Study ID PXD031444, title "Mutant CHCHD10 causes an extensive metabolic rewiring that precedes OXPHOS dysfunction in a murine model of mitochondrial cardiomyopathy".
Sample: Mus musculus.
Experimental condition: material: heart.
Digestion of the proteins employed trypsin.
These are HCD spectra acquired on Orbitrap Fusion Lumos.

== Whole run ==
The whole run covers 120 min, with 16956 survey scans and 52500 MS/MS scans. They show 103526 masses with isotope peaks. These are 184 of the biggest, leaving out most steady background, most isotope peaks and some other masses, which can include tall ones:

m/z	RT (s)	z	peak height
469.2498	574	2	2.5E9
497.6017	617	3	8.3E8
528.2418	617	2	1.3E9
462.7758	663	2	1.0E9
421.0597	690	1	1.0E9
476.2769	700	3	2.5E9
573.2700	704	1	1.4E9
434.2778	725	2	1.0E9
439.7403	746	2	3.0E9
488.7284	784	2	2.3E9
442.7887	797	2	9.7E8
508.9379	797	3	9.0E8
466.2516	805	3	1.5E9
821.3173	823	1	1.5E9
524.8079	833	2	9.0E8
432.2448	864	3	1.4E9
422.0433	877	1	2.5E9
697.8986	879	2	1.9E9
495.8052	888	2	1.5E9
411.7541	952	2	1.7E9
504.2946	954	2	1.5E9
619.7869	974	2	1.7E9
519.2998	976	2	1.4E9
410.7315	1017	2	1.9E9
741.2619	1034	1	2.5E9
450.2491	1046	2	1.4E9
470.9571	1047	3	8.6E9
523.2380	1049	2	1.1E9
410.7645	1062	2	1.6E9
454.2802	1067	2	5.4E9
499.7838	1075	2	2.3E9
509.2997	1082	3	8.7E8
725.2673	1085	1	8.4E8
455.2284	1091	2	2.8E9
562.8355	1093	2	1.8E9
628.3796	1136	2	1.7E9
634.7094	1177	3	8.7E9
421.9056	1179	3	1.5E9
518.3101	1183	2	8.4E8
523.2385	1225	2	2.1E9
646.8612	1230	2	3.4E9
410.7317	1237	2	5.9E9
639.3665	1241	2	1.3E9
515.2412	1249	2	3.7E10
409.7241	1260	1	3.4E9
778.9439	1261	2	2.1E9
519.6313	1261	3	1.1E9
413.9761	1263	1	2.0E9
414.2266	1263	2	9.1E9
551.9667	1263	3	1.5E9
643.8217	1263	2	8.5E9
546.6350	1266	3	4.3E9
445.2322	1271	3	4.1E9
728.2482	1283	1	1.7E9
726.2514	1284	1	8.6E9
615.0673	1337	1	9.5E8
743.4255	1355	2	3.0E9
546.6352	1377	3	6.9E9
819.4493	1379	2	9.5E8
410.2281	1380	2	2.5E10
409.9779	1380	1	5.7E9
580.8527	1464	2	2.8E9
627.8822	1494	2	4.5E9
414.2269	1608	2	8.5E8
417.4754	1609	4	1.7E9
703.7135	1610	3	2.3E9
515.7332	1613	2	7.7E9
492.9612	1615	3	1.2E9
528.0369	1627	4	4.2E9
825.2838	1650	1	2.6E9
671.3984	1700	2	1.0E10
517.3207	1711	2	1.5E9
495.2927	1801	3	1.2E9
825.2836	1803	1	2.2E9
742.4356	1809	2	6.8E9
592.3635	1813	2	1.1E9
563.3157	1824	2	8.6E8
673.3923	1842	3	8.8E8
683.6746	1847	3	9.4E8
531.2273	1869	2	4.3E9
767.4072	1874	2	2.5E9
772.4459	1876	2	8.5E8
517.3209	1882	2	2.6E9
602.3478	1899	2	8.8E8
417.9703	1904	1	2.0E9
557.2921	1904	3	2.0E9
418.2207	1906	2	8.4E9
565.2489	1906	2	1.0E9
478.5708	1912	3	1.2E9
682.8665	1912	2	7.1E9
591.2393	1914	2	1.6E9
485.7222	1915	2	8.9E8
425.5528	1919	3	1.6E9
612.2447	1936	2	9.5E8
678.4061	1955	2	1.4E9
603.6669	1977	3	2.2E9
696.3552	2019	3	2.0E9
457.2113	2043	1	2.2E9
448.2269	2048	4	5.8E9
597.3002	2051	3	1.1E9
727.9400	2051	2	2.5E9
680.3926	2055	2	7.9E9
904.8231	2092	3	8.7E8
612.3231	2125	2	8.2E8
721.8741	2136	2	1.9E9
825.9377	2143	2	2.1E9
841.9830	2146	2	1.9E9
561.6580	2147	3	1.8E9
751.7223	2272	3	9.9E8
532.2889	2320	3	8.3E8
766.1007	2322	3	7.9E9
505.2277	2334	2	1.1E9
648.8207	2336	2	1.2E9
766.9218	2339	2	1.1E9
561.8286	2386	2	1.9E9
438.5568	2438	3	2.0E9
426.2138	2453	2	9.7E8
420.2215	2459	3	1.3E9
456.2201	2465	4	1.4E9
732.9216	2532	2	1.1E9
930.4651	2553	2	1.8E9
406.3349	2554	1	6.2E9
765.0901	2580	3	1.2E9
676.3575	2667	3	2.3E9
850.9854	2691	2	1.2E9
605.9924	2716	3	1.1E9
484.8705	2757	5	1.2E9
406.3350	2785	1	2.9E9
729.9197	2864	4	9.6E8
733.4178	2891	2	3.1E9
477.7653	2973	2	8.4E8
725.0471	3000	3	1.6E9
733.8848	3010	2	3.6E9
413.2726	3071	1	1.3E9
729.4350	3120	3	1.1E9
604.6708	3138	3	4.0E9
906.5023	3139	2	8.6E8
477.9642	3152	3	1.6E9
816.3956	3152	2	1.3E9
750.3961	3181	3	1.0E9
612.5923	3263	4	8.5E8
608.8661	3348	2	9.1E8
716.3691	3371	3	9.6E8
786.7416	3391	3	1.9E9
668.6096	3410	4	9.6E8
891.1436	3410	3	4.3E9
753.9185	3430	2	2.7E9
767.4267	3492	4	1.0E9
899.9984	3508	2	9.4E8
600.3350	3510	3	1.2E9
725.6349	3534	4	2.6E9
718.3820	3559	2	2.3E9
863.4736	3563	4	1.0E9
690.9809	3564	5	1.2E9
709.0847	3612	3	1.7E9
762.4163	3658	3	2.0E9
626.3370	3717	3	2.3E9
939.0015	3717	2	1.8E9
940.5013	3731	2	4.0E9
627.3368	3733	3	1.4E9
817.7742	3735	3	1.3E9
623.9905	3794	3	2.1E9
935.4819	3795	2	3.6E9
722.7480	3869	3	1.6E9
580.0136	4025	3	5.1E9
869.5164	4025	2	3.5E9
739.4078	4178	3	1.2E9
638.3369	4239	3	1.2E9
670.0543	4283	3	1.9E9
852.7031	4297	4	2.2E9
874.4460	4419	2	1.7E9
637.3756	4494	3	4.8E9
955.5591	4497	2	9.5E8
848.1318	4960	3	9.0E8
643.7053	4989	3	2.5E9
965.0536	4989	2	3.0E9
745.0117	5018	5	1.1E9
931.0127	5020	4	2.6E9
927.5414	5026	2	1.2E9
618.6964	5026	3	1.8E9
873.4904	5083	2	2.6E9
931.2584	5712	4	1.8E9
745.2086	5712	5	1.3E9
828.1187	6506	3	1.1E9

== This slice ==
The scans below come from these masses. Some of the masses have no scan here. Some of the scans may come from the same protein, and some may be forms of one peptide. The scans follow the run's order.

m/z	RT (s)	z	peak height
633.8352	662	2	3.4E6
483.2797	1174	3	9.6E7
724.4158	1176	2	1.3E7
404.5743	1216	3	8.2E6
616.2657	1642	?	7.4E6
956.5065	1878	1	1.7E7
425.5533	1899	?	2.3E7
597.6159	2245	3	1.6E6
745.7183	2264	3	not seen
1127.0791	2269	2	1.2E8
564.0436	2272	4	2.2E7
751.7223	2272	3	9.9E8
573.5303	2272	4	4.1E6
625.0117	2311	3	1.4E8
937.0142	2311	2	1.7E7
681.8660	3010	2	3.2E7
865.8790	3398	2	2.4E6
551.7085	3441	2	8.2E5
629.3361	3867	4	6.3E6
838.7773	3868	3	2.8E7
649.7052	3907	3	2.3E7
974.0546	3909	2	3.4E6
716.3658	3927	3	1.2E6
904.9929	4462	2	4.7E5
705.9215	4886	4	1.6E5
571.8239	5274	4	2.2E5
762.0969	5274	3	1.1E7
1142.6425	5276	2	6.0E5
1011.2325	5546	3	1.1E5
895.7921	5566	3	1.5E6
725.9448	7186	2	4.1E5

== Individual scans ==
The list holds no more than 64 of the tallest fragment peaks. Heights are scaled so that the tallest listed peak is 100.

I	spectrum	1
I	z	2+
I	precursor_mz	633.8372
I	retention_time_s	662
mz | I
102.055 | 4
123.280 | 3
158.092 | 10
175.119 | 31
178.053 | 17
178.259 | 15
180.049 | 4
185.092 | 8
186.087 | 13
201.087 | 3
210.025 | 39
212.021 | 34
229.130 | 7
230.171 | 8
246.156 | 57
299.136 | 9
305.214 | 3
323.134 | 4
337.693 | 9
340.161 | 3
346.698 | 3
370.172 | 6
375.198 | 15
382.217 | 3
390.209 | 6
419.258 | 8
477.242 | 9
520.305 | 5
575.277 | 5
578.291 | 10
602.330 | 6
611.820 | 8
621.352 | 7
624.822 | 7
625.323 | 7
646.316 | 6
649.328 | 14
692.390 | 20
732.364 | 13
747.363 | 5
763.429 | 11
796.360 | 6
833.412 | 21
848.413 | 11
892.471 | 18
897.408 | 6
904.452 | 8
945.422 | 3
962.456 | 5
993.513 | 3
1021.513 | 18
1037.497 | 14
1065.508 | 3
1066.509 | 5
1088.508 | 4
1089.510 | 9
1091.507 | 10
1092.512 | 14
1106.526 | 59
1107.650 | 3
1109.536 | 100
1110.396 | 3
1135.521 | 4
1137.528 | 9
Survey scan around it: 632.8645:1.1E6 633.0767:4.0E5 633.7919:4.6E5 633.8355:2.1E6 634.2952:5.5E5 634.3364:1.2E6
Candidate sequences: {"(+304.21)-NTTAAEEAR": 0.99}
From: Importin-5 (Ipo5, Q8BKC5)
What each peak is:
102.06	Imm-E
158.09	y(1)-NH3+
175.12	y(1)+
229.13	y(2)-NH3+
246.16	y(2)+
305.21	whole tag
375.20	y(3)+
419.26	b(1)+
520.31	b(2)+
575.28	y(5)+
621.35	b(3)+
625.32	precursor-NH3++
646.32	y(6)+
692.39	b(4)+
747.36	y(7)+
763.43	b(5)+
848.41	y(8)+
892.47	b(6)+
993.51	a(7)+
1021.51	b(7)+

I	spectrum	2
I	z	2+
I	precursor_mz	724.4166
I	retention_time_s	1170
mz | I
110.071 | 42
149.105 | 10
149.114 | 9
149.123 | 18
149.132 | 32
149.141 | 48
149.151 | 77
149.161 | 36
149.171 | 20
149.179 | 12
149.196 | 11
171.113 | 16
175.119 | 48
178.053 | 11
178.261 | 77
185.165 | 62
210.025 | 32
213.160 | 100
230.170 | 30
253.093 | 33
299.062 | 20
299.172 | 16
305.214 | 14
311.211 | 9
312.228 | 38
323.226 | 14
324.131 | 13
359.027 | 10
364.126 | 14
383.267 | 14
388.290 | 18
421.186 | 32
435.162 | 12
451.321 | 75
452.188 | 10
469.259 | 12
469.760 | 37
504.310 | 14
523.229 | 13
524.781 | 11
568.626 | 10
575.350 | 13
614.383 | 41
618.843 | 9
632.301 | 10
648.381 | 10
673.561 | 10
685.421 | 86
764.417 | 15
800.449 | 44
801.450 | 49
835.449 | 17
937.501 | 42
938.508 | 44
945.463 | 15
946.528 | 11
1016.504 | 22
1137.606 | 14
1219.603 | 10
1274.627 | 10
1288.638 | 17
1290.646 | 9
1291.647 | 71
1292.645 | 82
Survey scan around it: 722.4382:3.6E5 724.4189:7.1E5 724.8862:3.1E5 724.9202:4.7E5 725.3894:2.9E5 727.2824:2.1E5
Candidate sequences: {"VLVAQHDAYK(+304.21)": 0.99}
From: Electron transfer flavoprotein subunit alpha, mitochondrial (Etfa, Q99LC5)
What each peak is:
110.07	Imm-H
185.17	a(2)+
213.16	b(2)+
299.17	int. VAQ
305.21	whole tag
312.23	b(3)+
324.13	int. HDA
383.27	b(4)+
451.32	y(1)+
452.19	int. AQHD
469.26	y(5)++
614.38	y(2)+
648.38	b(6)+
685.42	y(3)+
800.45	y(4)+
937.50	y(5)+
938.51	y(5)+ 13C

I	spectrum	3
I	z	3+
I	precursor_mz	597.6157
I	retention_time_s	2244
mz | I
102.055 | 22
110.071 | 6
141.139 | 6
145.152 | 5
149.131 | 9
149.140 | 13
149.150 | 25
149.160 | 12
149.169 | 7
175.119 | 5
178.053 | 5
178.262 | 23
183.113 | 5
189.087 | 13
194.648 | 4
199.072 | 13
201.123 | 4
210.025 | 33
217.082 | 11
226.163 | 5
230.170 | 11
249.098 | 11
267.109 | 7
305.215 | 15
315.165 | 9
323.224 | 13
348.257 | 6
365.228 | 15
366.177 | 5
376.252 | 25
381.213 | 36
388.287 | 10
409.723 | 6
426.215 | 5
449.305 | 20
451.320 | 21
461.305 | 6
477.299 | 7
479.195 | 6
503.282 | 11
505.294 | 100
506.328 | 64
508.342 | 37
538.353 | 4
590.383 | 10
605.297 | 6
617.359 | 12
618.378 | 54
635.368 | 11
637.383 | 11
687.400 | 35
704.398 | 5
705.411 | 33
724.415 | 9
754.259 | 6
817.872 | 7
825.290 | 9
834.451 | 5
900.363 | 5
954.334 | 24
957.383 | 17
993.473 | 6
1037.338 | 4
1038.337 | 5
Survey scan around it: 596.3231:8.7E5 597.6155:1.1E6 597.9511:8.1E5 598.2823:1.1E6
Candidate sequences: no peptide assigned

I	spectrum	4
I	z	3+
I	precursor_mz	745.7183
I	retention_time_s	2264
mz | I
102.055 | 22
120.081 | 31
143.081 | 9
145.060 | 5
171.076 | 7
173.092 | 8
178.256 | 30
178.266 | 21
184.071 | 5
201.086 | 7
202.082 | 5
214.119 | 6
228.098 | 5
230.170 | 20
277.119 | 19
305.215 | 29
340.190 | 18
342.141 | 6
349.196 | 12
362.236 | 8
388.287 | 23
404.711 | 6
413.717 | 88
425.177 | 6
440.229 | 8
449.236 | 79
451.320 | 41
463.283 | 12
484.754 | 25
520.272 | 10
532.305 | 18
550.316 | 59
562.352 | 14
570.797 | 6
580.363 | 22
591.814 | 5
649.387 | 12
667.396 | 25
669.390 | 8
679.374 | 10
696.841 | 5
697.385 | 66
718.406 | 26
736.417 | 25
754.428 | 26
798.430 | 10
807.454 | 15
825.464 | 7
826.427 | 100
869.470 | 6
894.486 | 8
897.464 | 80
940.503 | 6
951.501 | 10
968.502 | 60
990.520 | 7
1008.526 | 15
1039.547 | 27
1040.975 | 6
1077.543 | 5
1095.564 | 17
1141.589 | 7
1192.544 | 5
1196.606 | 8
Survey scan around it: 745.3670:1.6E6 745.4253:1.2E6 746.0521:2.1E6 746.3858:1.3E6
Candidate sequences: unassigned

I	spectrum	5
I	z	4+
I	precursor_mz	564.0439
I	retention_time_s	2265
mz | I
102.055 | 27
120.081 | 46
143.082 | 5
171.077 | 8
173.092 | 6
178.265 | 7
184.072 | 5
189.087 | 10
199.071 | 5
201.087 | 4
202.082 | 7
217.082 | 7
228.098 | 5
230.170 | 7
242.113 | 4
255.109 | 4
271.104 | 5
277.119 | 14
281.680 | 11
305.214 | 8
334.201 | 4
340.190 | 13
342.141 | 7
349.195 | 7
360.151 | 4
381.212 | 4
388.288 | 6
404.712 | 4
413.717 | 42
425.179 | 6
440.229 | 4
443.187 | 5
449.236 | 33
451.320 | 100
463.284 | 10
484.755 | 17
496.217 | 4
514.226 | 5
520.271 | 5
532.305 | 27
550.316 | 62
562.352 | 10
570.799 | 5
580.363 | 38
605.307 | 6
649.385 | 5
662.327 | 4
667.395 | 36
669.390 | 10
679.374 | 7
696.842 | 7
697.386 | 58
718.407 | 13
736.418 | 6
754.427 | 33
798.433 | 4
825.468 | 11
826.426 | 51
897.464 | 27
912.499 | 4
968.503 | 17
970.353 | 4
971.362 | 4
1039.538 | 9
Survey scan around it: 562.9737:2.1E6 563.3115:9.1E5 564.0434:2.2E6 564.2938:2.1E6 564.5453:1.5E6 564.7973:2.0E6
Candidate sequences: {"(+304.21)-GTSFEAAATSGGSASSEK(+304.21)": 0.99}
From: Electron transfer flavoprotein subunit alpha, mitochondrial (Etfa, Q99LC5)
What each peak is:
102.06	Imm-E
120.08	Imm-F
143.08	int. AA
171.08	int. TS-H2O
173.09	int. AT
184.07	int. SGG-H2O
189.09	int. TS
199.07	int. SE-H2O
201.09	int. EA
202.08	int. SGG
217.08	int. SE
277.12	int. FE
281.68	y(2)-H2O++
305.21	whole tag
334.20	y(3)++
451.32	y(1)+
463.28	b(2)+
532.31	b(3)-H2O+
550.32	b(3)+
562.35	y(2)-H2O+
580.36	y(2)+
649.39	y(3)-H2O+
667.40	y(3)+
669.39	a(4)+
679.37	b(4)-H2O+
697.39	b(4)+
736.42	y(4)-H2O+
754.43	y(4)+
798.43	a(5)+
825.47	y(5)+
826.43	b(5)+
897.46	b(6)+
912.50	y(6)+
968.50	b(7)+
1039.54	b(8)+

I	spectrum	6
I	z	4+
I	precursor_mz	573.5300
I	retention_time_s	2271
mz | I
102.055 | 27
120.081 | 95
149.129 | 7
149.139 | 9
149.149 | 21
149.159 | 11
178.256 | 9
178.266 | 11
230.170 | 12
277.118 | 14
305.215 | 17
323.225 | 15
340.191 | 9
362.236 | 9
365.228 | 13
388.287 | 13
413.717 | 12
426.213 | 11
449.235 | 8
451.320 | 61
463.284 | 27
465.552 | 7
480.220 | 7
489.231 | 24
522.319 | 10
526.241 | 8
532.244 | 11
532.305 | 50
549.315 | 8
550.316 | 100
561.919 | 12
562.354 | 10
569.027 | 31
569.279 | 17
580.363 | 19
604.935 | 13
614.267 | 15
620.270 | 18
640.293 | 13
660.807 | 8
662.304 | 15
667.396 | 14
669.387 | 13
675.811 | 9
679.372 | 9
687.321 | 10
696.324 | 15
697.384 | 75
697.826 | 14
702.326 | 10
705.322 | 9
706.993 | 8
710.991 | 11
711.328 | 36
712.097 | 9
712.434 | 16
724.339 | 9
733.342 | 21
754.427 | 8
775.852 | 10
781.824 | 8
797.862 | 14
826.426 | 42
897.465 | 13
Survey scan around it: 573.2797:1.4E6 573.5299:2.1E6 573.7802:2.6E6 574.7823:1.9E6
Candidate sequences: none found

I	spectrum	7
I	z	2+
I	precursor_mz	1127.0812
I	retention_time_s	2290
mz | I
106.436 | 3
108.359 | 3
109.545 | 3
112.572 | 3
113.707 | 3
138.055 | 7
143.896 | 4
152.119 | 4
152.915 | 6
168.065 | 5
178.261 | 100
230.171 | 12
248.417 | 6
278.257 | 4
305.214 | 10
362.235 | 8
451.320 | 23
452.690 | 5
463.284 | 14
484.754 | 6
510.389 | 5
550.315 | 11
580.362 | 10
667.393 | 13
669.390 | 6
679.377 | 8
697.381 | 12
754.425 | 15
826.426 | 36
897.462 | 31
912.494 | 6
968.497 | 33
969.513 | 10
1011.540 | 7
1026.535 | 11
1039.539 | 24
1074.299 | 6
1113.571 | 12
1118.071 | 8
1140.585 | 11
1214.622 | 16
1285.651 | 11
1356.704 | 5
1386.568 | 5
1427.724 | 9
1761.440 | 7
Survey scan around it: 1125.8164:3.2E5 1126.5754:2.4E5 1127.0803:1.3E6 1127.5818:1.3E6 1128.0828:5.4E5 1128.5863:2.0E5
Same neutral mass as scan 5, in a different charge state and at about the same time. The peaks in common include that scan's b(6)+, b(7)+, b(8)+, y(1)+, y(2)+, y(3)+, y(4)+ and y(6)+.
Candidate sequences: {"(+304.21)-GTSFEAAATSGGSASSEK(+304.21)": 0.99}
From: Electron transfer flavoprotein subunit alpha, mitochondrial (Etfa, Q99LC5)
What each peak is:
305.21	whole tag
362.24	b(1)+
451.32	y(1)+
463.28	b(2)+
550.32	b(3)+
580.36	y(2)+
667.39	y(3)+
669.39	a(4)+
679.38	b(4)-H2O+
697.38	b(4)+
754.43	y(4)+
826.43	b(5)+
897.46	b(6)+
912.49	y(6)+
968.50	b(7)+
969.51	y(7)+
1011.54	a(8)+
1026.54	y(8)+
1039.54	b(8)+
1113.57	y(9)+
1118.07	precursor-H2O++
1140.59	b(9)+
1214.62	y(10)+
1285.65	y(11)+
1356.70	y(12)+
1427.72	y(13)+

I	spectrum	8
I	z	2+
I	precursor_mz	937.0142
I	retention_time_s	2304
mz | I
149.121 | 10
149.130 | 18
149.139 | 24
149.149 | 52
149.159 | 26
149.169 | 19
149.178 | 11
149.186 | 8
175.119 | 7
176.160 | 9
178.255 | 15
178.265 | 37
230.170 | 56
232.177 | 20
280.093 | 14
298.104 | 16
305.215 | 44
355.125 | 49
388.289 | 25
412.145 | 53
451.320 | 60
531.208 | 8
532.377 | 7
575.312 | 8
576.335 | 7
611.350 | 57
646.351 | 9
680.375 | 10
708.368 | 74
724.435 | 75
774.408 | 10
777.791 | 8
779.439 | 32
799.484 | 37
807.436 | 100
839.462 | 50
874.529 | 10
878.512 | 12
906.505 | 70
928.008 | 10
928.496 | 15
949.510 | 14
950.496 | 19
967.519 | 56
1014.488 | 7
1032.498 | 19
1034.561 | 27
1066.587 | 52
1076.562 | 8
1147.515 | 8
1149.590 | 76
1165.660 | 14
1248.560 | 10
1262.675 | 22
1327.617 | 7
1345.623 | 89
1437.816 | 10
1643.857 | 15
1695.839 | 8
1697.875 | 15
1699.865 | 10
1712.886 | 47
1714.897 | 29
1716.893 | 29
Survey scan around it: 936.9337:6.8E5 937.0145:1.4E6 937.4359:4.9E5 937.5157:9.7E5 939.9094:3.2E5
Candidate sequences: {"C(+57.02)DK(+304.21)VVQDLC(+57.02)K(+304.21)": 0.99}
From: Electron transfer flavoprotein subunit alpha, mitochondrial (Etfa, Q99LC5)
What each peak is:
305.22	whole tag
451.32	y(1)+
532.38	int. K(+304.21)V
611.35	y(2)+
680.38	a(3)+
708.37	b(3)+
724.44	y(3)+
779.44	a(4)+
799.48	y(8)++
807.44	b(4)+
839.46	y(4)+
878.51	a(5)+
906.51	b(5)+
928.01	precursor-H2O++
928.50	precursor-NH3++
949.51	y(5)-H2O+
950.50	y(5)-NH3+
967.52	y(5)+
1034.56	b(6)+
1066.59	y(6)+
1149.59	b(7)+
1165.66	y(7)+
1262.68	b(8)+

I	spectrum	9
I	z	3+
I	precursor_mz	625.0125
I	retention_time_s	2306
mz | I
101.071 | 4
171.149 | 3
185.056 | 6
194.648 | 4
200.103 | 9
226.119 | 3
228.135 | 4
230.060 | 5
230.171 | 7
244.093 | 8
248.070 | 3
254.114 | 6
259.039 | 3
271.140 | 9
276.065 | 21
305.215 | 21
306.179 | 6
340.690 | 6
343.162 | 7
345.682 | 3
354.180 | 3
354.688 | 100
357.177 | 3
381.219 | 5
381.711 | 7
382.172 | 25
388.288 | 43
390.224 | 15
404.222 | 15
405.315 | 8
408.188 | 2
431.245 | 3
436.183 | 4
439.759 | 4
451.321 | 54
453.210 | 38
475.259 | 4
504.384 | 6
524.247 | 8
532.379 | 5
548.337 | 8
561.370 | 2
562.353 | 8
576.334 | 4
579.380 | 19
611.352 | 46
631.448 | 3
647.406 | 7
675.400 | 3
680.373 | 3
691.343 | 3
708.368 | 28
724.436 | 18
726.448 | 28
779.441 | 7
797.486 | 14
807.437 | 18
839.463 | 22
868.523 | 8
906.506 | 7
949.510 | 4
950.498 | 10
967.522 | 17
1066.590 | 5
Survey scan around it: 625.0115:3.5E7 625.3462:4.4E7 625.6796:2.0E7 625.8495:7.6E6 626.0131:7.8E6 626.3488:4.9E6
Same neutral mass as scan 8, at another charge and at about the same time. Recurring here: that scan's b(4)+, b(5)+, y(1)+, y(2)+, y(3)+, y(4)+, y(5)+ and y(6)+.
Candidate sequences: {"C(+57.02)DK(+304.21)VVQDLC(+57.02)K(+304.21)": 0.99}
From: Electron transfer flavoprotein subunit alpha, mitochondrial (Etfa, Q99LC5)
What each peak is:
101.07	Imm-Q
228.14	int. VQ
244.09	int. QD
248.07	a(2)+
276.07	b(2)+
305.22	whole tag
306.18	y(2)++
343.16	int. VQD
345.68	b(3)-H2O++
354.69	b(3)++
357.18	int. QDL
404.22	b(4)++
451.32	y(1)+
475.26	y(5)-H2O++
504.38	int. K(+304.21)V-CO
532.38	int. K(+304.21)V
548.34	int. DK(+304.21)
611.35	y(2)+
631.45	int. K(+304.21)VV
647.41	int. DK(+304.21)V
680.37	a(3)+
691.34	b(3)-NH3+
708.37	b(3)+
724.44	y(3)+
779.44	a(4)+
807.44	b(4)+
839.46	y(4)+
906.51	b(5)+
949.51	y(5)-H2O+
950.50	y(5)-NH3+
967.52	y(5)+
1066.59	y(6)+

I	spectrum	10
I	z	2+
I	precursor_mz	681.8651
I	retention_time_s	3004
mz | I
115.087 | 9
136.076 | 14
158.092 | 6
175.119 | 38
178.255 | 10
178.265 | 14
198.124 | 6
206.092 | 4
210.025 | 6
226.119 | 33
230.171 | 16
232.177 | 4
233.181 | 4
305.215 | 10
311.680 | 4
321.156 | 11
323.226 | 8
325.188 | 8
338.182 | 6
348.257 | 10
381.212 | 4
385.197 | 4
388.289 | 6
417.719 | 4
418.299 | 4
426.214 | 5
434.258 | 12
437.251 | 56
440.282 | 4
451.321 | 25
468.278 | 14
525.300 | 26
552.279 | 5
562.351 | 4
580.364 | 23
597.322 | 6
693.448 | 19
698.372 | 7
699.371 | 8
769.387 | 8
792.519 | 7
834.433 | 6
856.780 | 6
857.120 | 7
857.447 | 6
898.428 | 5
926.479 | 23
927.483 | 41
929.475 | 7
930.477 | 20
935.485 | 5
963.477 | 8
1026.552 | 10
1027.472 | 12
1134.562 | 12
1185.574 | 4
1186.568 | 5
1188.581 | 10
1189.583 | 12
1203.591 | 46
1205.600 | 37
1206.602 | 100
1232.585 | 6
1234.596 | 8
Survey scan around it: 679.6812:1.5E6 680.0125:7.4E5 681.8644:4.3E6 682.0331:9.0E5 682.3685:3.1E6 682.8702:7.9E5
Candidate sequences: {"(+304.21)-EYTLDVYR": 0.99}
From: Tyrosine--tRNA ligase, cytoplasmic (Yars1, Q91WQ3)
What each peak is:
136.08	Imm-Y
158.09	y(1)-NH3+
175.12	y(1)+
305.22	whole tag
321.16	y(2)-NH3+
338.18	y(2)+
434.26	b(1)+
437.25	y(3)+
552.28	y(4)+
597.32	b(2)+
698.37	b(3)+
926.48	b(5)+
929.48	y(7)+

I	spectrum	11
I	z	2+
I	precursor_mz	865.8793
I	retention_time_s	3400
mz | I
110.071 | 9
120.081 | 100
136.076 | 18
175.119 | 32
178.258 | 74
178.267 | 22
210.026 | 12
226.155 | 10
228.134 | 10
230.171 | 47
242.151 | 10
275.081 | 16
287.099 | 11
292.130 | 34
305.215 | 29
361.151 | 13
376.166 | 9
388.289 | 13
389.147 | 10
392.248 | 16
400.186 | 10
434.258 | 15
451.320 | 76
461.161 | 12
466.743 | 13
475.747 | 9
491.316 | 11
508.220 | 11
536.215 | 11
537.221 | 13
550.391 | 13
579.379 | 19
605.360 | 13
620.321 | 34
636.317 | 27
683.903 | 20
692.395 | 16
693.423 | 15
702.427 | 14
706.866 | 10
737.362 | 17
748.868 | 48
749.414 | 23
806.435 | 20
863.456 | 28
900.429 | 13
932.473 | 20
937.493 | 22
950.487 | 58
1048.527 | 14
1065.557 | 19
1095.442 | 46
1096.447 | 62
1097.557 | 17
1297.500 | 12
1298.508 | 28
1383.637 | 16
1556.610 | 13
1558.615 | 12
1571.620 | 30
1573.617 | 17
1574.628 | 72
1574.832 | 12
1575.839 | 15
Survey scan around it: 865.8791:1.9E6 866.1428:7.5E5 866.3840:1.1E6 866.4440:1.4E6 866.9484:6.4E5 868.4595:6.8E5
Candidate sequences: {"(+304.21)-ESDTYFC(+57.02)MSMR": 0.98}
From: Peptidyl-glycine alpha-amidating monooxygenase (Pam, P97467)
What each peak is:
120.08	Imm-F
136.08	Imm-Y
175.12	y(1)+
305.22	whole tag
376.17	y(3)-NH3+
434.26	b(1)+
636.32	b(3)+
737.36	b(4)+
900.43	b(5)+
1095.44	y(8)+
1096.45	y(8)+ 13C
1297.50	y(10)+

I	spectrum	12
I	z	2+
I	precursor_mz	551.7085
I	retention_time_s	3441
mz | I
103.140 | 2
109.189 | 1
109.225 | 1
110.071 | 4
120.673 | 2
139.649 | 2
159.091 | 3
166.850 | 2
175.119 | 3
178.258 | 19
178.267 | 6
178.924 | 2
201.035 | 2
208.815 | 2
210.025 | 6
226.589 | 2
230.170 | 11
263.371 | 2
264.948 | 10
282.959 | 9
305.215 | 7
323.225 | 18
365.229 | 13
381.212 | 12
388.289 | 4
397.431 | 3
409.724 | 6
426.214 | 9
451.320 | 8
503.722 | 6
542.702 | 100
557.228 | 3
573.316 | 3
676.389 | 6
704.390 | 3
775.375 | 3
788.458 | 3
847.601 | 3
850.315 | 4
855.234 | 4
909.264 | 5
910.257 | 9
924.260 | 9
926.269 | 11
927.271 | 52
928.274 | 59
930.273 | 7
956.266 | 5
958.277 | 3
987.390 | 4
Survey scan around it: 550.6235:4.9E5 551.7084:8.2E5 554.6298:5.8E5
Candidate sequences: no peptide assigned

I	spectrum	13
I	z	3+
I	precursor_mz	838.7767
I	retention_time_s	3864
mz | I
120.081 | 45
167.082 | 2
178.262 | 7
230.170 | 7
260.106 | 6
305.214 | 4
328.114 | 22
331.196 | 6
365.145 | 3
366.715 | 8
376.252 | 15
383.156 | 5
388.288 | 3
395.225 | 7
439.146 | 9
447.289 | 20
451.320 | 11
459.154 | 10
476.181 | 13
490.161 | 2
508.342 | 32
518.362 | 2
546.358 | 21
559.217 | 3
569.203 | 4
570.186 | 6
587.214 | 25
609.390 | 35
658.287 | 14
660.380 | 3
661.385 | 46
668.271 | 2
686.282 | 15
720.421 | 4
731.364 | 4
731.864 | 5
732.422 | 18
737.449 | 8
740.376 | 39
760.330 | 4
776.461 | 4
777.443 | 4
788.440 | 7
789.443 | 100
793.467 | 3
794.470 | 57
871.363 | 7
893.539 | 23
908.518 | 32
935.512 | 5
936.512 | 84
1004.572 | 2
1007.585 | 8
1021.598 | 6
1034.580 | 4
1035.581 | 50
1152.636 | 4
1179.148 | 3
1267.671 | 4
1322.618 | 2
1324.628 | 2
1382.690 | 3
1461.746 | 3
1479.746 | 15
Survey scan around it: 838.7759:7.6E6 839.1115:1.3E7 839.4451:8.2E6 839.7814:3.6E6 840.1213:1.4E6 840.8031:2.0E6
Candidate sequences: {"(+304.21)-AAVDAGFVPN(+0.98)DMQVGQTGK(+304.21)": 0.98}
From: Electron transfer flavoprotein subunit alpha, mitochondrial (Etfa, Q99LC5)
What each peak is:
120.08	Imm-F
260.11	int. MQ
305.21	whole tag
328.11	int. PN(+0.98)D
376.25	b(1)+
447.29	b(2)+
451.32	y(1)+
459.15	int. PN(+0.98)DM
490.16	int. N(+0.98)DMQ
508.34	y(2)+
518.36	a(3)+
546.36	b(3)+
587.21	int. PN(+0.98)DMQ
609.39	y(3)+
661.39	b(4)+
686.28	int. PN(+0.98)DMQV
720.42	y(4)-NH3+
731.36	y(11)-H2O++
731.86	y(11)-NH3++
732.42	b(5)+
737.45	y(4)+
740.38	y(11)++
776.46	y(5)-H2O+
777.44	y(5)-NH3+
789.44	b(6)+
794.47	y(5)+
893.54	y(6)+
908.52	a(7)+
936.51	b(7)+
1004.57	y(7)-NH3+
1007.59	a(8)+
1021.60	y(7)+
1035.58	b(8)+
1152.64	y(8)+
1267.67	y(9)+
1382.69	y(10)+
1461.75	y(11)-H2O+
1479.75	y(11)+

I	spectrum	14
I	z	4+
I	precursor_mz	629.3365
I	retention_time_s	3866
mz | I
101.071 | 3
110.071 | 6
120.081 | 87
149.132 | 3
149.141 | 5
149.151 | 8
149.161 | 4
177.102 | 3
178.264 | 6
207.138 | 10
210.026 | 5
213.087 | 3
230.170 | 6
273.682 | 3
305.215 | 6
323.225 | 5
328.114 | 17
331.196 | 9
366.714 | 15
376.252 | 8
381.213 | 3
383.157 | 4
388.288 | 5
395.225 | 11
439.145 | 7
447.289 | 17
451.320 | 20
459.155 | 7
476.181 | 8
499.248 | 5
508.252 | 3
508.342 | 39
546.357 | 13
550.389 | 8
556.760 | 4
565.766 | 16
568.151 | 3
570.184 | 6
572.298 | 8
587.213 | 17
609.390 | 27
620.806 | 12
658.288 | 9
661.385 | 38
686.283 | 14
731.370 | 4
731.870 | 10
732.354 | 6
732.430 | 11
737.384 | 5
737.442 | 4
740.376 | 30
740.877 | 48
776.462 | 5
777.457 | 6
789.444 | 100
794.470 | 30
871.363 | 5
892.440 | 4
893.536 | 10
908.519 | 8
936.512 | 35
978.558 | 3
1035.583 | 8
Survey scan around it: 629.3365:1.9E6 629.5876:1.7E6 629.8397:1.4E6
The same neutral mass as scan 13, in a different charge state and at about the same time. Shared peaks include scan 13's b(8)+, y(1)+, y(2)+, y(3)+, y(4)+, y(5)+, y(6)+ and y(11)++.
Candidate sequences: {"(+304.21)-AAVDAGFVPN(+0.98)DMQVGQTGK(+304.21)": 0.70, "(+304.21)-AAVDAGFVPNDMQ(+0.98)VGQTGK(+304.21)": 0.25}
Positional isomers that this scan does not fully resolve.
From: Electron transfer flavoprotein subunit alpha, mitochondrial (Etfa, Q99LC5)
What each peak is for the first candidate:
101.07	Imm-Q
120.08	Imm-F
213.09	int. PN(+0.98)
305.22	whole tag
328.11	int. PN(+0.98)D
376.25	b(1)+
447.29	b(2)+
451.32	y(1)+
459.16	int. PN(+0.98)DM
508.34	y(2)+
546.36	b(3)+
587.21	int. PN(+0.98)DMQ
609.39	y(3)+
661.39	b(4)+
686.28	int. PN(+0.98)DMQV
731.37	y(11)-H2O++
737.44	y(4)+
740.38	y(11)++
740.88	y(11)++ 13C
776.46	y(5)-H2O+
789.44	b(6)+
794.47	y(5)+
893.54	y(6)+
908.52	a(7)+
936.51	b(7)+
1035.58	b(8)+

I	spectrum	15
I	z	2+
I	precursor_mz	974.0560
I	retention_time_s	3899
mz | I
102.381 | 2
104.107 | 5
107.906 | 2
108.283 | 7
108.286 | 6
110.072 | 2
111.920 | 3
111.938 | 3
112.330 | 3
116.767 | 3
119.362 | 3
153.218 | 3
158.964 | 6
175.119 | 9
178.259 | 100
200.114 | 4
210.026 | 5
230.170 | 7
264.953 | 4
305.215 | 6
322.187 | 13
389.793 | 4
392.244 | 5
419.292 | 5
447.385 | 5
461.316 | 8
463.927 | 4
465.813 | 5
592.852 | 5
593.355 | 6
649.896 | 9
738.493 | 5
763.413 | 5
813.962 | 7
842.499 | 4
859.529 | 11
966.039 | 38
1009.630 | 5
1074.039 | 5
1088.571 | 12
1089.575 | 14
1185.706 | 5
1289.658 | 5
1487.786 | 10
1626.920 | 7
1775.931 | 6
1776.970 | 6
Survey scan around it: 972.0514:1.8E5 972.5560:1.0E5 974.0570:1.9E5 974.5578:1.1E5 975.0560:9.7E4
Candidate sequences: {"(+304.21)-RVVAEPVELAQEFR": 0.90}
From: NADH dehydrogenase [ubiquinone] iron-sulfur protein 3, mitochondrial (Ndufs3, Q9DCT2)
What each peak is:
175.12	y(1)+
305.22	whole tag
322.19	y(2)+
461.32	b(1)+
592.85	b(8)++
593.36	b(8)++ 13C
763.41	y(6)+
842.50	b(5)-NH3+
859.53	b(5)+
1088.57	y(9)+
1089.58	y(9)+ 13C

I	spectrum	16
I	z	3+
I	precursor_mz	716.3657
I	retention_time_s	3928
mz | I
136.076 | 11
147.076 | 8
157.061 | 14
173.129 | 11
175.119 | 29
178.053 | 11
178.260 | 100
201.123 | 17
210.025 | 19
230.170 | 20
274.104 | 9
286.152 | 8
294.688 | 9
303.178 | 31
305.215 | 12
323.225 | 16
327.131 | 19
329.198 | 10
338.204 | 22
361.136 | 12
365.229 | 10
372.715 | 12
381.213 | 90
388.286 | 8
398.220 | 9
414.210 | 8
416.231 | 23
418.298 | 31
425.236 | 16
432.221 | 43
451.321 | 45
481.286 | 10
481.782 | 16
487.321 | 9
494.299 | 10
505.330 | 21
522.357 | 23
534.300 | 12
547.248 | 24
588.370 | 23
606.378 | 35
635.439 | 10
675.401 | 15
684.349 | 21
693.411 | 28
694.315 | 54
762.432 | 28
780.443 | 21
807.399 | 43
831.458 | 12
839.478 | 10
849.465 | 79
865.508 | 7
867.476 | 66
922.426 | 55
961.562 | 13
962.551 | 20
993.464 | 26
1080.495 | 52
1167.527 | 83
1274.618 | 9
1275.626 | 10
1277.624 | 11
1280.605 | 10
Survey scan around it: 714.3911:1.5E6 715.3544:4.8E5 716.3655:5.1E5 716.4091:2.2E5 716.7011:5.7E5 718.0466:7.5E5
Candidate sequences: {"(+304.21)-LSTSSSISSADLFDEQR": 0.99}
From: ADP-ribosylation factor GTPase-activating protein 3 (Arfgap3, Q9D8S3)
What each peak is:
173.13	int. SI-CO
175.12	y(1)+
201.12	int. SI
274.10	int. SAD
286.15	y(2)-NH3+
303.18	y(2)+
305.22	whole tag
361.14	int. SSAD
414.21	y(3)-H2O+
418.30	b(1)+
432.22	y(3)+
487.32	b(2)-H2O+
505.33	b(2)+
547.25	y(4)+
588.37	b(3)-H2O+
606.38	b(3)+
675.40	b(4)-H2O+
693.41	b(4)+
694.32	y(5)+
762.43	b(5)-H2O+
780.44	b(5)+
807.40	y(6)+
839.48	a(6)+
849.47	b(6)-H2O+
867.48	b(6)+
922.43	y(7)+
962.55	b(7)-H2O+
993.46	y(8)+
1080.50	y(9)+
1167.53	y(10)+
1280.61	y(11)+

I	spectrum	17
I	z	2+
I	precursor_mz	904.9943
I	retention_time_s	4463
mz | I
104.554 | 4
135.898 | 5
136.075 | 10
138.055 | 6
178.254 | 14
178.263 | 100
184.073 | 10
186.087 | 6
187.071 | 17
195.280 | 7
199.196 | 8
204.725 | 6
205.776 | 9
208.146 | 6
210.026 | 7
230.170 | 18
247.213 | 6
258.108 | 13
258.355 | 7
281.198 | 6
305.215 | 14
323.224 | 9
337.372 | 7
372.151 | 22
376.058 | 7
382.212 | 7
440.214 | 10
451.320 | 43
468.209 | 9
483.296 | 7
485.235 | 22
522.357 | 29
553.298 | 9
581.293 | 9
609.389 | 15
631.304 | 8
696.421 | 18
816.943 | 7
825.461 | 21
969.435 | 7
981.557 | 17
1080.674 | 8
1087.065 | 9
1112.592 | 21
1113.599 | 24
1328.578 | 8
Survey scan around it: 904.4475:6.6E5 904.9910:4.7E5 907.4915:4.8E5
Candidate sequences: {"DAANILVMGVESSAK(+304.21)": 0.99}
From: Required for meiotic nuclear division protein 1 homolog (Rmnd1, Q8CI78)
What each peak is:
186.09	int. AN
187.07	b(2)+
258.11	b(3)+
305.22	whole tag
372.15	b(4)+
451.32	y(1)+
468.21	b(5)-NH3+
485.24	b(5)+
522.36	y(2)+
581.29	b(6)-NH3+
609.39	y(3)+
696.42	y(4)+
825.46	y(5)+
981.56	y(7)+
1112.59	y(8)+
1113.60	y(8)+ 13C

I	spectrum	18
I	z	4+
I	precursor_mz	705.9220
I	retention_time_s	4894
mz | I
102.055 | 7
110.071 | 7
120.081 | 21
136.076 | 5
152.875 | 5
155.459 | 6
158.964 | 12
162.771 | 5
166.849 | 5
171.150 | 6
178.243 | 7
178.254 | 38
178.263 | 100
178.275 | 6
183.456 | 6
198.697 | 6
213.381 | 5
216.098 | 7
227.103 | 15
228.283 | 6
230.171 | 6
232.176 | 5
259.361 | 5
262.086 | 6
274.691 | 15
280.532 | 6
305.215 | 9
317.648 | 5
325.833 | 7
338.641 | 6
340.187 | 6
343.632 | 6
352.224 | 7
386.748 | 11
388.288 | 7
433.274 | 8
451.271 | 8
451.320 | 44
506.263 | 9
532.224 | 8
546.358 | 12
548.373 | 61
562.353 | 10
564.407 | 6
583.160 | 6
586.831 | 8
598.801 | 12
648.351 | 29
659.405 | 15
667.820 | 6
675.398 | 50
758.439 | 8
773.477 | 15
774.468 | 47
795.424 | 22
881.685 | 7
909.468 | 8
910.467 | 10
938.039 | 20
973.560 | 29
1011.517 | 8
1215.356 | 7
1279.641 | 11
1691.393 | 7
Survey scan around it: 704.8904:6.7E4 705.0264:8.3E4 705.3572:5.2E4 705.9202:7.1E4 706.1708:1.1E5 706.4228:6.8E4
Candidate sequences: {"(+304.21)-AGIEVPEIK(+304.21)EAEAVVEPK(+304.21)": 0.99}
From: Peptidyl-glycine alpha-amidating monooxygenase (Pam, P97467)
What each peak is:
102.06	Imm-E
274.69	y(2)++
305.22	whole tag
340.19	int. PEI
433.27	b(2)+
451.32	y(1)+
546.36	b(3)+
548.37	y(2)+
659.41	y(3)-H2O+
675.40	b(4)+
773.48	b(9)++
774.47	b(5)+
938.04	b(12)++
973.56	b(13)++

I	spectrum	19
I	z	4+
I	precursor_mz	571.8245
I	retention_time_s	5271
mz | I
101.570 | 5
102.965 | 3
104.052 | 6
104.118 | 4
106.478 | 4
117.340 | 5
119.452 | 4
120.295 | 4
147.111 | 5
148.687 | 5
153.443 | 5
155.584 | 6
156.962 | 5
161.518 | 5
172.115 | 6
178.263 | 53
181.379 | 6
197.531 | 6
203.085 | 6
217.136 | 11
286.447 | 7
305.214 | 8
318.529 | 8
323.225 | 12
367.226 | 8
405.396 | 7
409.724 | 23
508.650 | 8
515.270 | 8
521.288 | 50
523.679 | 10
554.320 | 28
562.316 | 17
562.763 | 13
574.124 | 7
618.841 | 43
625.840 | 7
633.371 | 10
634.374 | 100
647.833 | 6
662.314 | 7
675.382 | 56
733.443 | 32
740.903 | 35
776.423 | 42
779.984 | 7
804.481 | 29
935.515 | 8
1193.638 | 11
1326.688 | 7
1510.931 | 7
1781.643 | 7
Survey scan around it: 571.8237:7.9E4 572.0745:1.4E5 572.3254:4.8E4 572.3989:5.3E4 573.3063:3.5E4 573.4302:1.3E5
Candidate sequences: {"(+304.21)-SELVAMLEEEELRK(+304.21)": 0.99}
From: ADP-ribosylation factor-like protein 1 (Arl1, P61211)
What each peak is:
104.05	Imm-M
203.09	int. AM
305.21	whole tag
521.29	b(2)+
554.32	y(6)++
618.84	y(7)++
634.37	b(3)+
675.38	y(8)++
733.44	b(4)+
740.90	y(9)++
776.42	y(10)++
804.48	b(5)+
935.52	b(6)+

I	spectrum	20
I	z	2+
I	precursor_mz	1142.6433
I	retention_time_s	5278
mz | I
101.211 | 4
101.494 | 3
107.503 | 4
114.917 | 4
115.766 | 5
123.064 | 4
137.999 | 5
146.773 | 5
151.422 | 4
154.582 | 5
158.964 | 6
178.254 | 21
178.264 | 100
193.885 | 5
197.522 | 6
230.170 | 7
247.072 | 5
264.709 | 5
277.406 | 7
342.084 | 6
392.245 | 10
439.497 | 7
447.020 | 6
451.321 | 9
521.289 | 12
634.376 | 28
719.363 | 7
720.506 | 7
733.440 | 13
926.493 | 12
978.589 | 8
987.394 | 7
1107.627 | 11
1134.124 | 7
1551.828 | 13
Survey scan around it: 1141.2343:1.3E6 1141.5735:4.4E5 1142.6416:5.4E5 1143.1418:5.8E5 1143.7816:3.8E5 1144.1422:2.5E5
Same neutral mass as scan 19, at another charge and at about the same time. The peaks in common include that scan's b(2)+, b(3)+ and b(4)+.
Candidate sequences: {"(+304.21)-SELVAMLEEEELRK(+304.21)": 0.99}
From: ADP-ribosylation factor-like protein 1 (Arl1, P61211)
What each peak is:
392.25	b(1)+
451.32	y(1)+
521.29	b(2)+
634.38	b(3)+
720.51	y(3)+
733.44	b(4)+
978.59	y(5)+
1107.63	y(6)+
1134.12	precursor-NH3++
1551.83	y(10)+

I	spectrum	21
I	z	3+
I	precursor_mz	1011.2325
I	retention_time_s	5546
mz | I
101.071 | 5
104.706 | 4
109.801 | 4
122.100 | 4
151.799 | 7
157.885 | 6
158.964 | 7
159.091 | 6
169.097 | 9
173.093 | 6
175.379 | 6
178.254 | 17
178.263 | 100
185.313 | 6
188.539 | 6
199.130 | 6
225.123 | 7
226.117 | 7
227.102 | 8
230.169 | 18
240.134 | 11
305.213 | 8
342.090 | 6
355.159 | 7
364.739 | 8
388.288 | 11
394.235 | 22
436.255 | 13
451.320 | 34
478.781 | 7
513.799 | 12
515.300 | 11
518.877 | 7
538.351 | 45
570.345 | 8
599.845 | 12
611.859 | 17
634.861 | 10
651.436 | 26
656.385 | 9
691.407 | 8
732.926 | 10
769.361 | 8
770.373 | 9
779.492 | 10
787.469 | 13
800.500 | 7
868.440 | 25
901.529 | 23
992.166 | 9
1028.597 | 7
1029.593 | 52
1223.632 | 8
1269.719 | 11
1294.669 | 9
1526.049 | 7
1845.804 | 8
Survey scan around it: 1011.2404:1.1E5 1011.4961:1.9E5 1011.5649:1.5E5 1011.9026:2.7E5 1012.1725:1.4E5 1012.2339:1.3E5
Candidate sequences: {"(+42.01)-SLPEK(+304.21)QPAALTAALAAEDEQLSK(+304.21)": 0.90}
From: Isoform 4 of Microtubule-associated protein 4 (Map4, P27546-4) (or a close relative)
What each peak is:
101.07	Imm-Q
225.12	b(2)-H2O+
240.13	int. PAA
305.21	whole tag
451.32	y(1)+
515.30	b(6)++
538.35	y(2)+
634.86	b(9)++
651.44	y(3)+
691.41	b(10)++
732.93	b(11)-H2O++
779.49	y(4)+
901.53	b(5)+
1029.59	b(6)+
1223.63	y(8)+
1294.67	y(9)+

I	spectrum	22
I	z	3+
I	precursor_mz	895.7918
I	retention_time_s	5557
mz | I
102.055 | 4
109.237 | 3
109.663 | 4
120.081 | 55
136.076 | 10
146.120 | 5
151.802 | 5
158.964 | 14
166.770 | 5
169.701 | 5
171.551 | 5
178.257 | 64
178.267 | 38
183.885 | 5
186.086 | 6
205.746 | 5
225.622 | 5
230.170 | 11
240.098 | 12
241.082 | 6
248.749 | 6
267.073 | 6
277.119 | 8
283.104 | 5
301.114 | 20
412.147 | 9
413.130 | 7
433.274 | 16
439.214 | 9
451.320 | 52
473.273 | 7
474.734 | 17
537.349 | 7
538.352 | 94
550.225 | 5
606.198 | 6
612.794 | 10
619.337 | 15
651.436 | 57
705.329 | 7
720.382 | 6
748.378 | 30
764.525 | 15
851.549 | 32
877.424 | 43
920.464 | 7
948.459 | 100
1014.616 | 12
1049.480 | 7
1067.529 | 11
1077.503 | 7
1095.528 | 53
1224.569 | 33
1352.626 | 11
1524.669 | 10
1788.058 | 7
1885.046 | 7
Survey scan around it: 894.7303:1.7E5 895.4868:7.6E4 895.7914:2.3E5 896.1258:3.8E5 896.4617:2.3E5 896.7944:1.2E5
Candidate sequences: {"(+304.21)-QGEEEAFEQGDFYSLLSK(+304.21)": 0.99}
From: Peptidyl-glycine alpha-amidating monooxygenase (Pam, P97467)
What each peak is:
102.06	Imm-E
120.08	Imm-F
136.08	Imm-Y
186.09	int. QG
277.12	int. FE
301.11	int. QGD
433.27	b(1)+
451.32	y(1)+
538.35	y(2)+
619.34	b(3)+
651.44	y(3)+
720.38	a(4)+
748.38	b(4)+
764.53	y(4)+
851.55	y(5)+
877.42	b(5)+
920.46	a(6)+
948.46	b(6)+
1014.62	y(6)+
1067.53	a(7)+
1095.53	b(7)+
1224.57	b(8)+
1352.63	b(9)+
1524.67	b(11)+

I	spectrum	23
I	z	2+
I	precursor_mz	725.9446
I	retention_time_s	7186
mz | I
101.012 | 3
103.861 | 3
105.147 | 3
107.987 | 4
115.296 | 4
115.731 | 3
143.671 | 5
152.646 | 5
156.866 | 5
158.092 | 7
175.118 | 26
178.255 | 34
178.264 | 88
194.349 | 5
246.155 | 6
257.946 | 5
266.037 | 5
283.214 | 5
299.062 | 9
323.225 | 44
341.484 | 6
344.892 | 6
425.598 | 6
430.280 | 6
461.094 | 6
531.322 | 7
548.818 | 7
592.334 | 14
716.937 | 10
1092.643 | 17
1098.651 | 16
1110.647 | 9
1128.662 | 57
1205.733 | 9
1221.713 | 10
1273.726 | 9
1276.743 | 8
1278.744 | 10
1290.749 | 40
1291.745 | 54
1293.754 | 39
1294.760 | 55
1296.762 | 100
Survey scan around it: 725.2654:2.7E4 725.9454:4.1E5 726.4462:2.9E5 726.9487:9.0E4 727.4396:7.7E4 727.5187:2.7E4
Candidate sequences: unassigned

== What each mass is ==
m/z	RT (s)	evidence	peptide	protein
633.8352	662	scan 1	(+304.21)-NTTAAEEAR	Ipo5
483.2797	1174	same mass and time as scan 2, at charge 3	VLVAQHDAYK(+304.21)	Etfa
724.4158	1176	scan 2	VLVAQHDAYK(+304.21)	Etfa
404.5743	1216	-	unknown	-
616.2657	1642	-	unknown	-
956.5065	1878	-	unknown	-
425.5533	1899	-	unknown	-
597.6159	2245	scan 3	unknown	-
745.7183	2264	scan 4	unknown	-
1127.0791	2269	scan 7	(+304.21)-GTSFEAAATSGGSASSEK(+304.21)	Etfa
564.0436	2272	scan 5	(+304.21)-GTSFEAAATSGGSASSEK(+304.21)	Etfa
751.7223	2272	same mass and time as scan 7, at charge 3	(+304.21)-GTSFEAAATSGGSASSEK(+304.21)	Etfa
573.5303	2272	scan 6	unknown	-
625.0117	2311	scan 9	C(+57.02)DK(+304.21)VVQDLC(+57.02)K(+304.21)	Etfa
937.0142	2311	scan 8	C(+57.02)DK(+304.21)VVQDLC(+57.02)K(+304.21)	Etfa
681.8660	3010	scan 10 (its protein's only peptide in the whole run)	(+304.21)-EYTLDVYR	Yars1 (rests on one peptide)
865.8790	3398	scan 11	(+304.21)-ESDTYFC(+57.02)MSMR	Pam
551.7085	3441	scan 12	unknown	-
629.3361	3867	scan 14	(+304.21)-AAVDAGFVPN(+0.98)DMQVGQTGK(+304.21) (site uncertain)	Etfa
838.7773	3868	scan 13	(+304.21)-AAVDAGFVPN(+0.98)DMQVGQTGK(+304.21)	Etfa
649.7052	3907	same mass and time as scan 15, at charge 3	(+304.21)-RVVAEPVELAQEFR	Ndufs3
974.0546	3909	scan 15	(+304.21)-RVVAEPVELAQEFR	Ndufs3
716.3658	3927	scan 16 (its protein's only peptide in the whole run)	(+304.21)-LSTSSSISSADLFDEQR	Arfgap3 (rests on one peptide)
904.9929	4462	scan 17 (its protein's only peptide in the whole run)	DAANILVMGVESSAK(+304.21)	Rmnd1 (rests on one peptide)
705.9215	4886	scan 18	(+304.21)-AGIEVPEIK(+304.21)EAEAVVEPK(+304.21)	Pam
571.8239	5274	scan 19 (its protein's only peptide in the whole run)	(+304.21)-SELVAMLEEEELRK(+304.21)	Arl1 (rests on one peptide)
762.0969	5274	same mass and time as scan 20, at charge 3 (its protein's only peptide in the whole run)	(+304.21)-SELVAMLEEEELRK(+304.21)	Arl1 (rests on one peptide)
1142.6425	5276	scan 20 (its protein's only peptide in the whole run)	(+304.21)-SELVAMLEEEELRK(+304.21)	Arl1 (rests on one peptide)
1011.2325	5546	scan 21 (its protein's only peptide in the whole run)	(+42.01)-SLPEK(+304.21)QPAALTAALAAEDEQLSK(+304.21)	Map4 (or a close relative) (rests on one peptide)
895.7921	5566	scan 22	(+304.21)-QGEEEAFEQGDFYSLLSK(+304.21)	Pam
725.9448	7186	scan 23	unknown	-

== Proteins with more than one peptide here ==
- Scans 2, 5, 7, 8, 9, 13 and 14: 4 peptides of Electron transfer flavoprotein subunit alpha, mitochondrial (Etfa, Q99LC5). These scans cover residues 60-69, 76-85, 170-187 and 250-268 of its 333 residues.
- Scans 11, 18 and 22: 3 peptides of Peptidyl-glycine alpha-amidating monooxygenase (Pam, P97467). These scans cover residues 74-84, 383-400 and 826-843 of its 979 residues.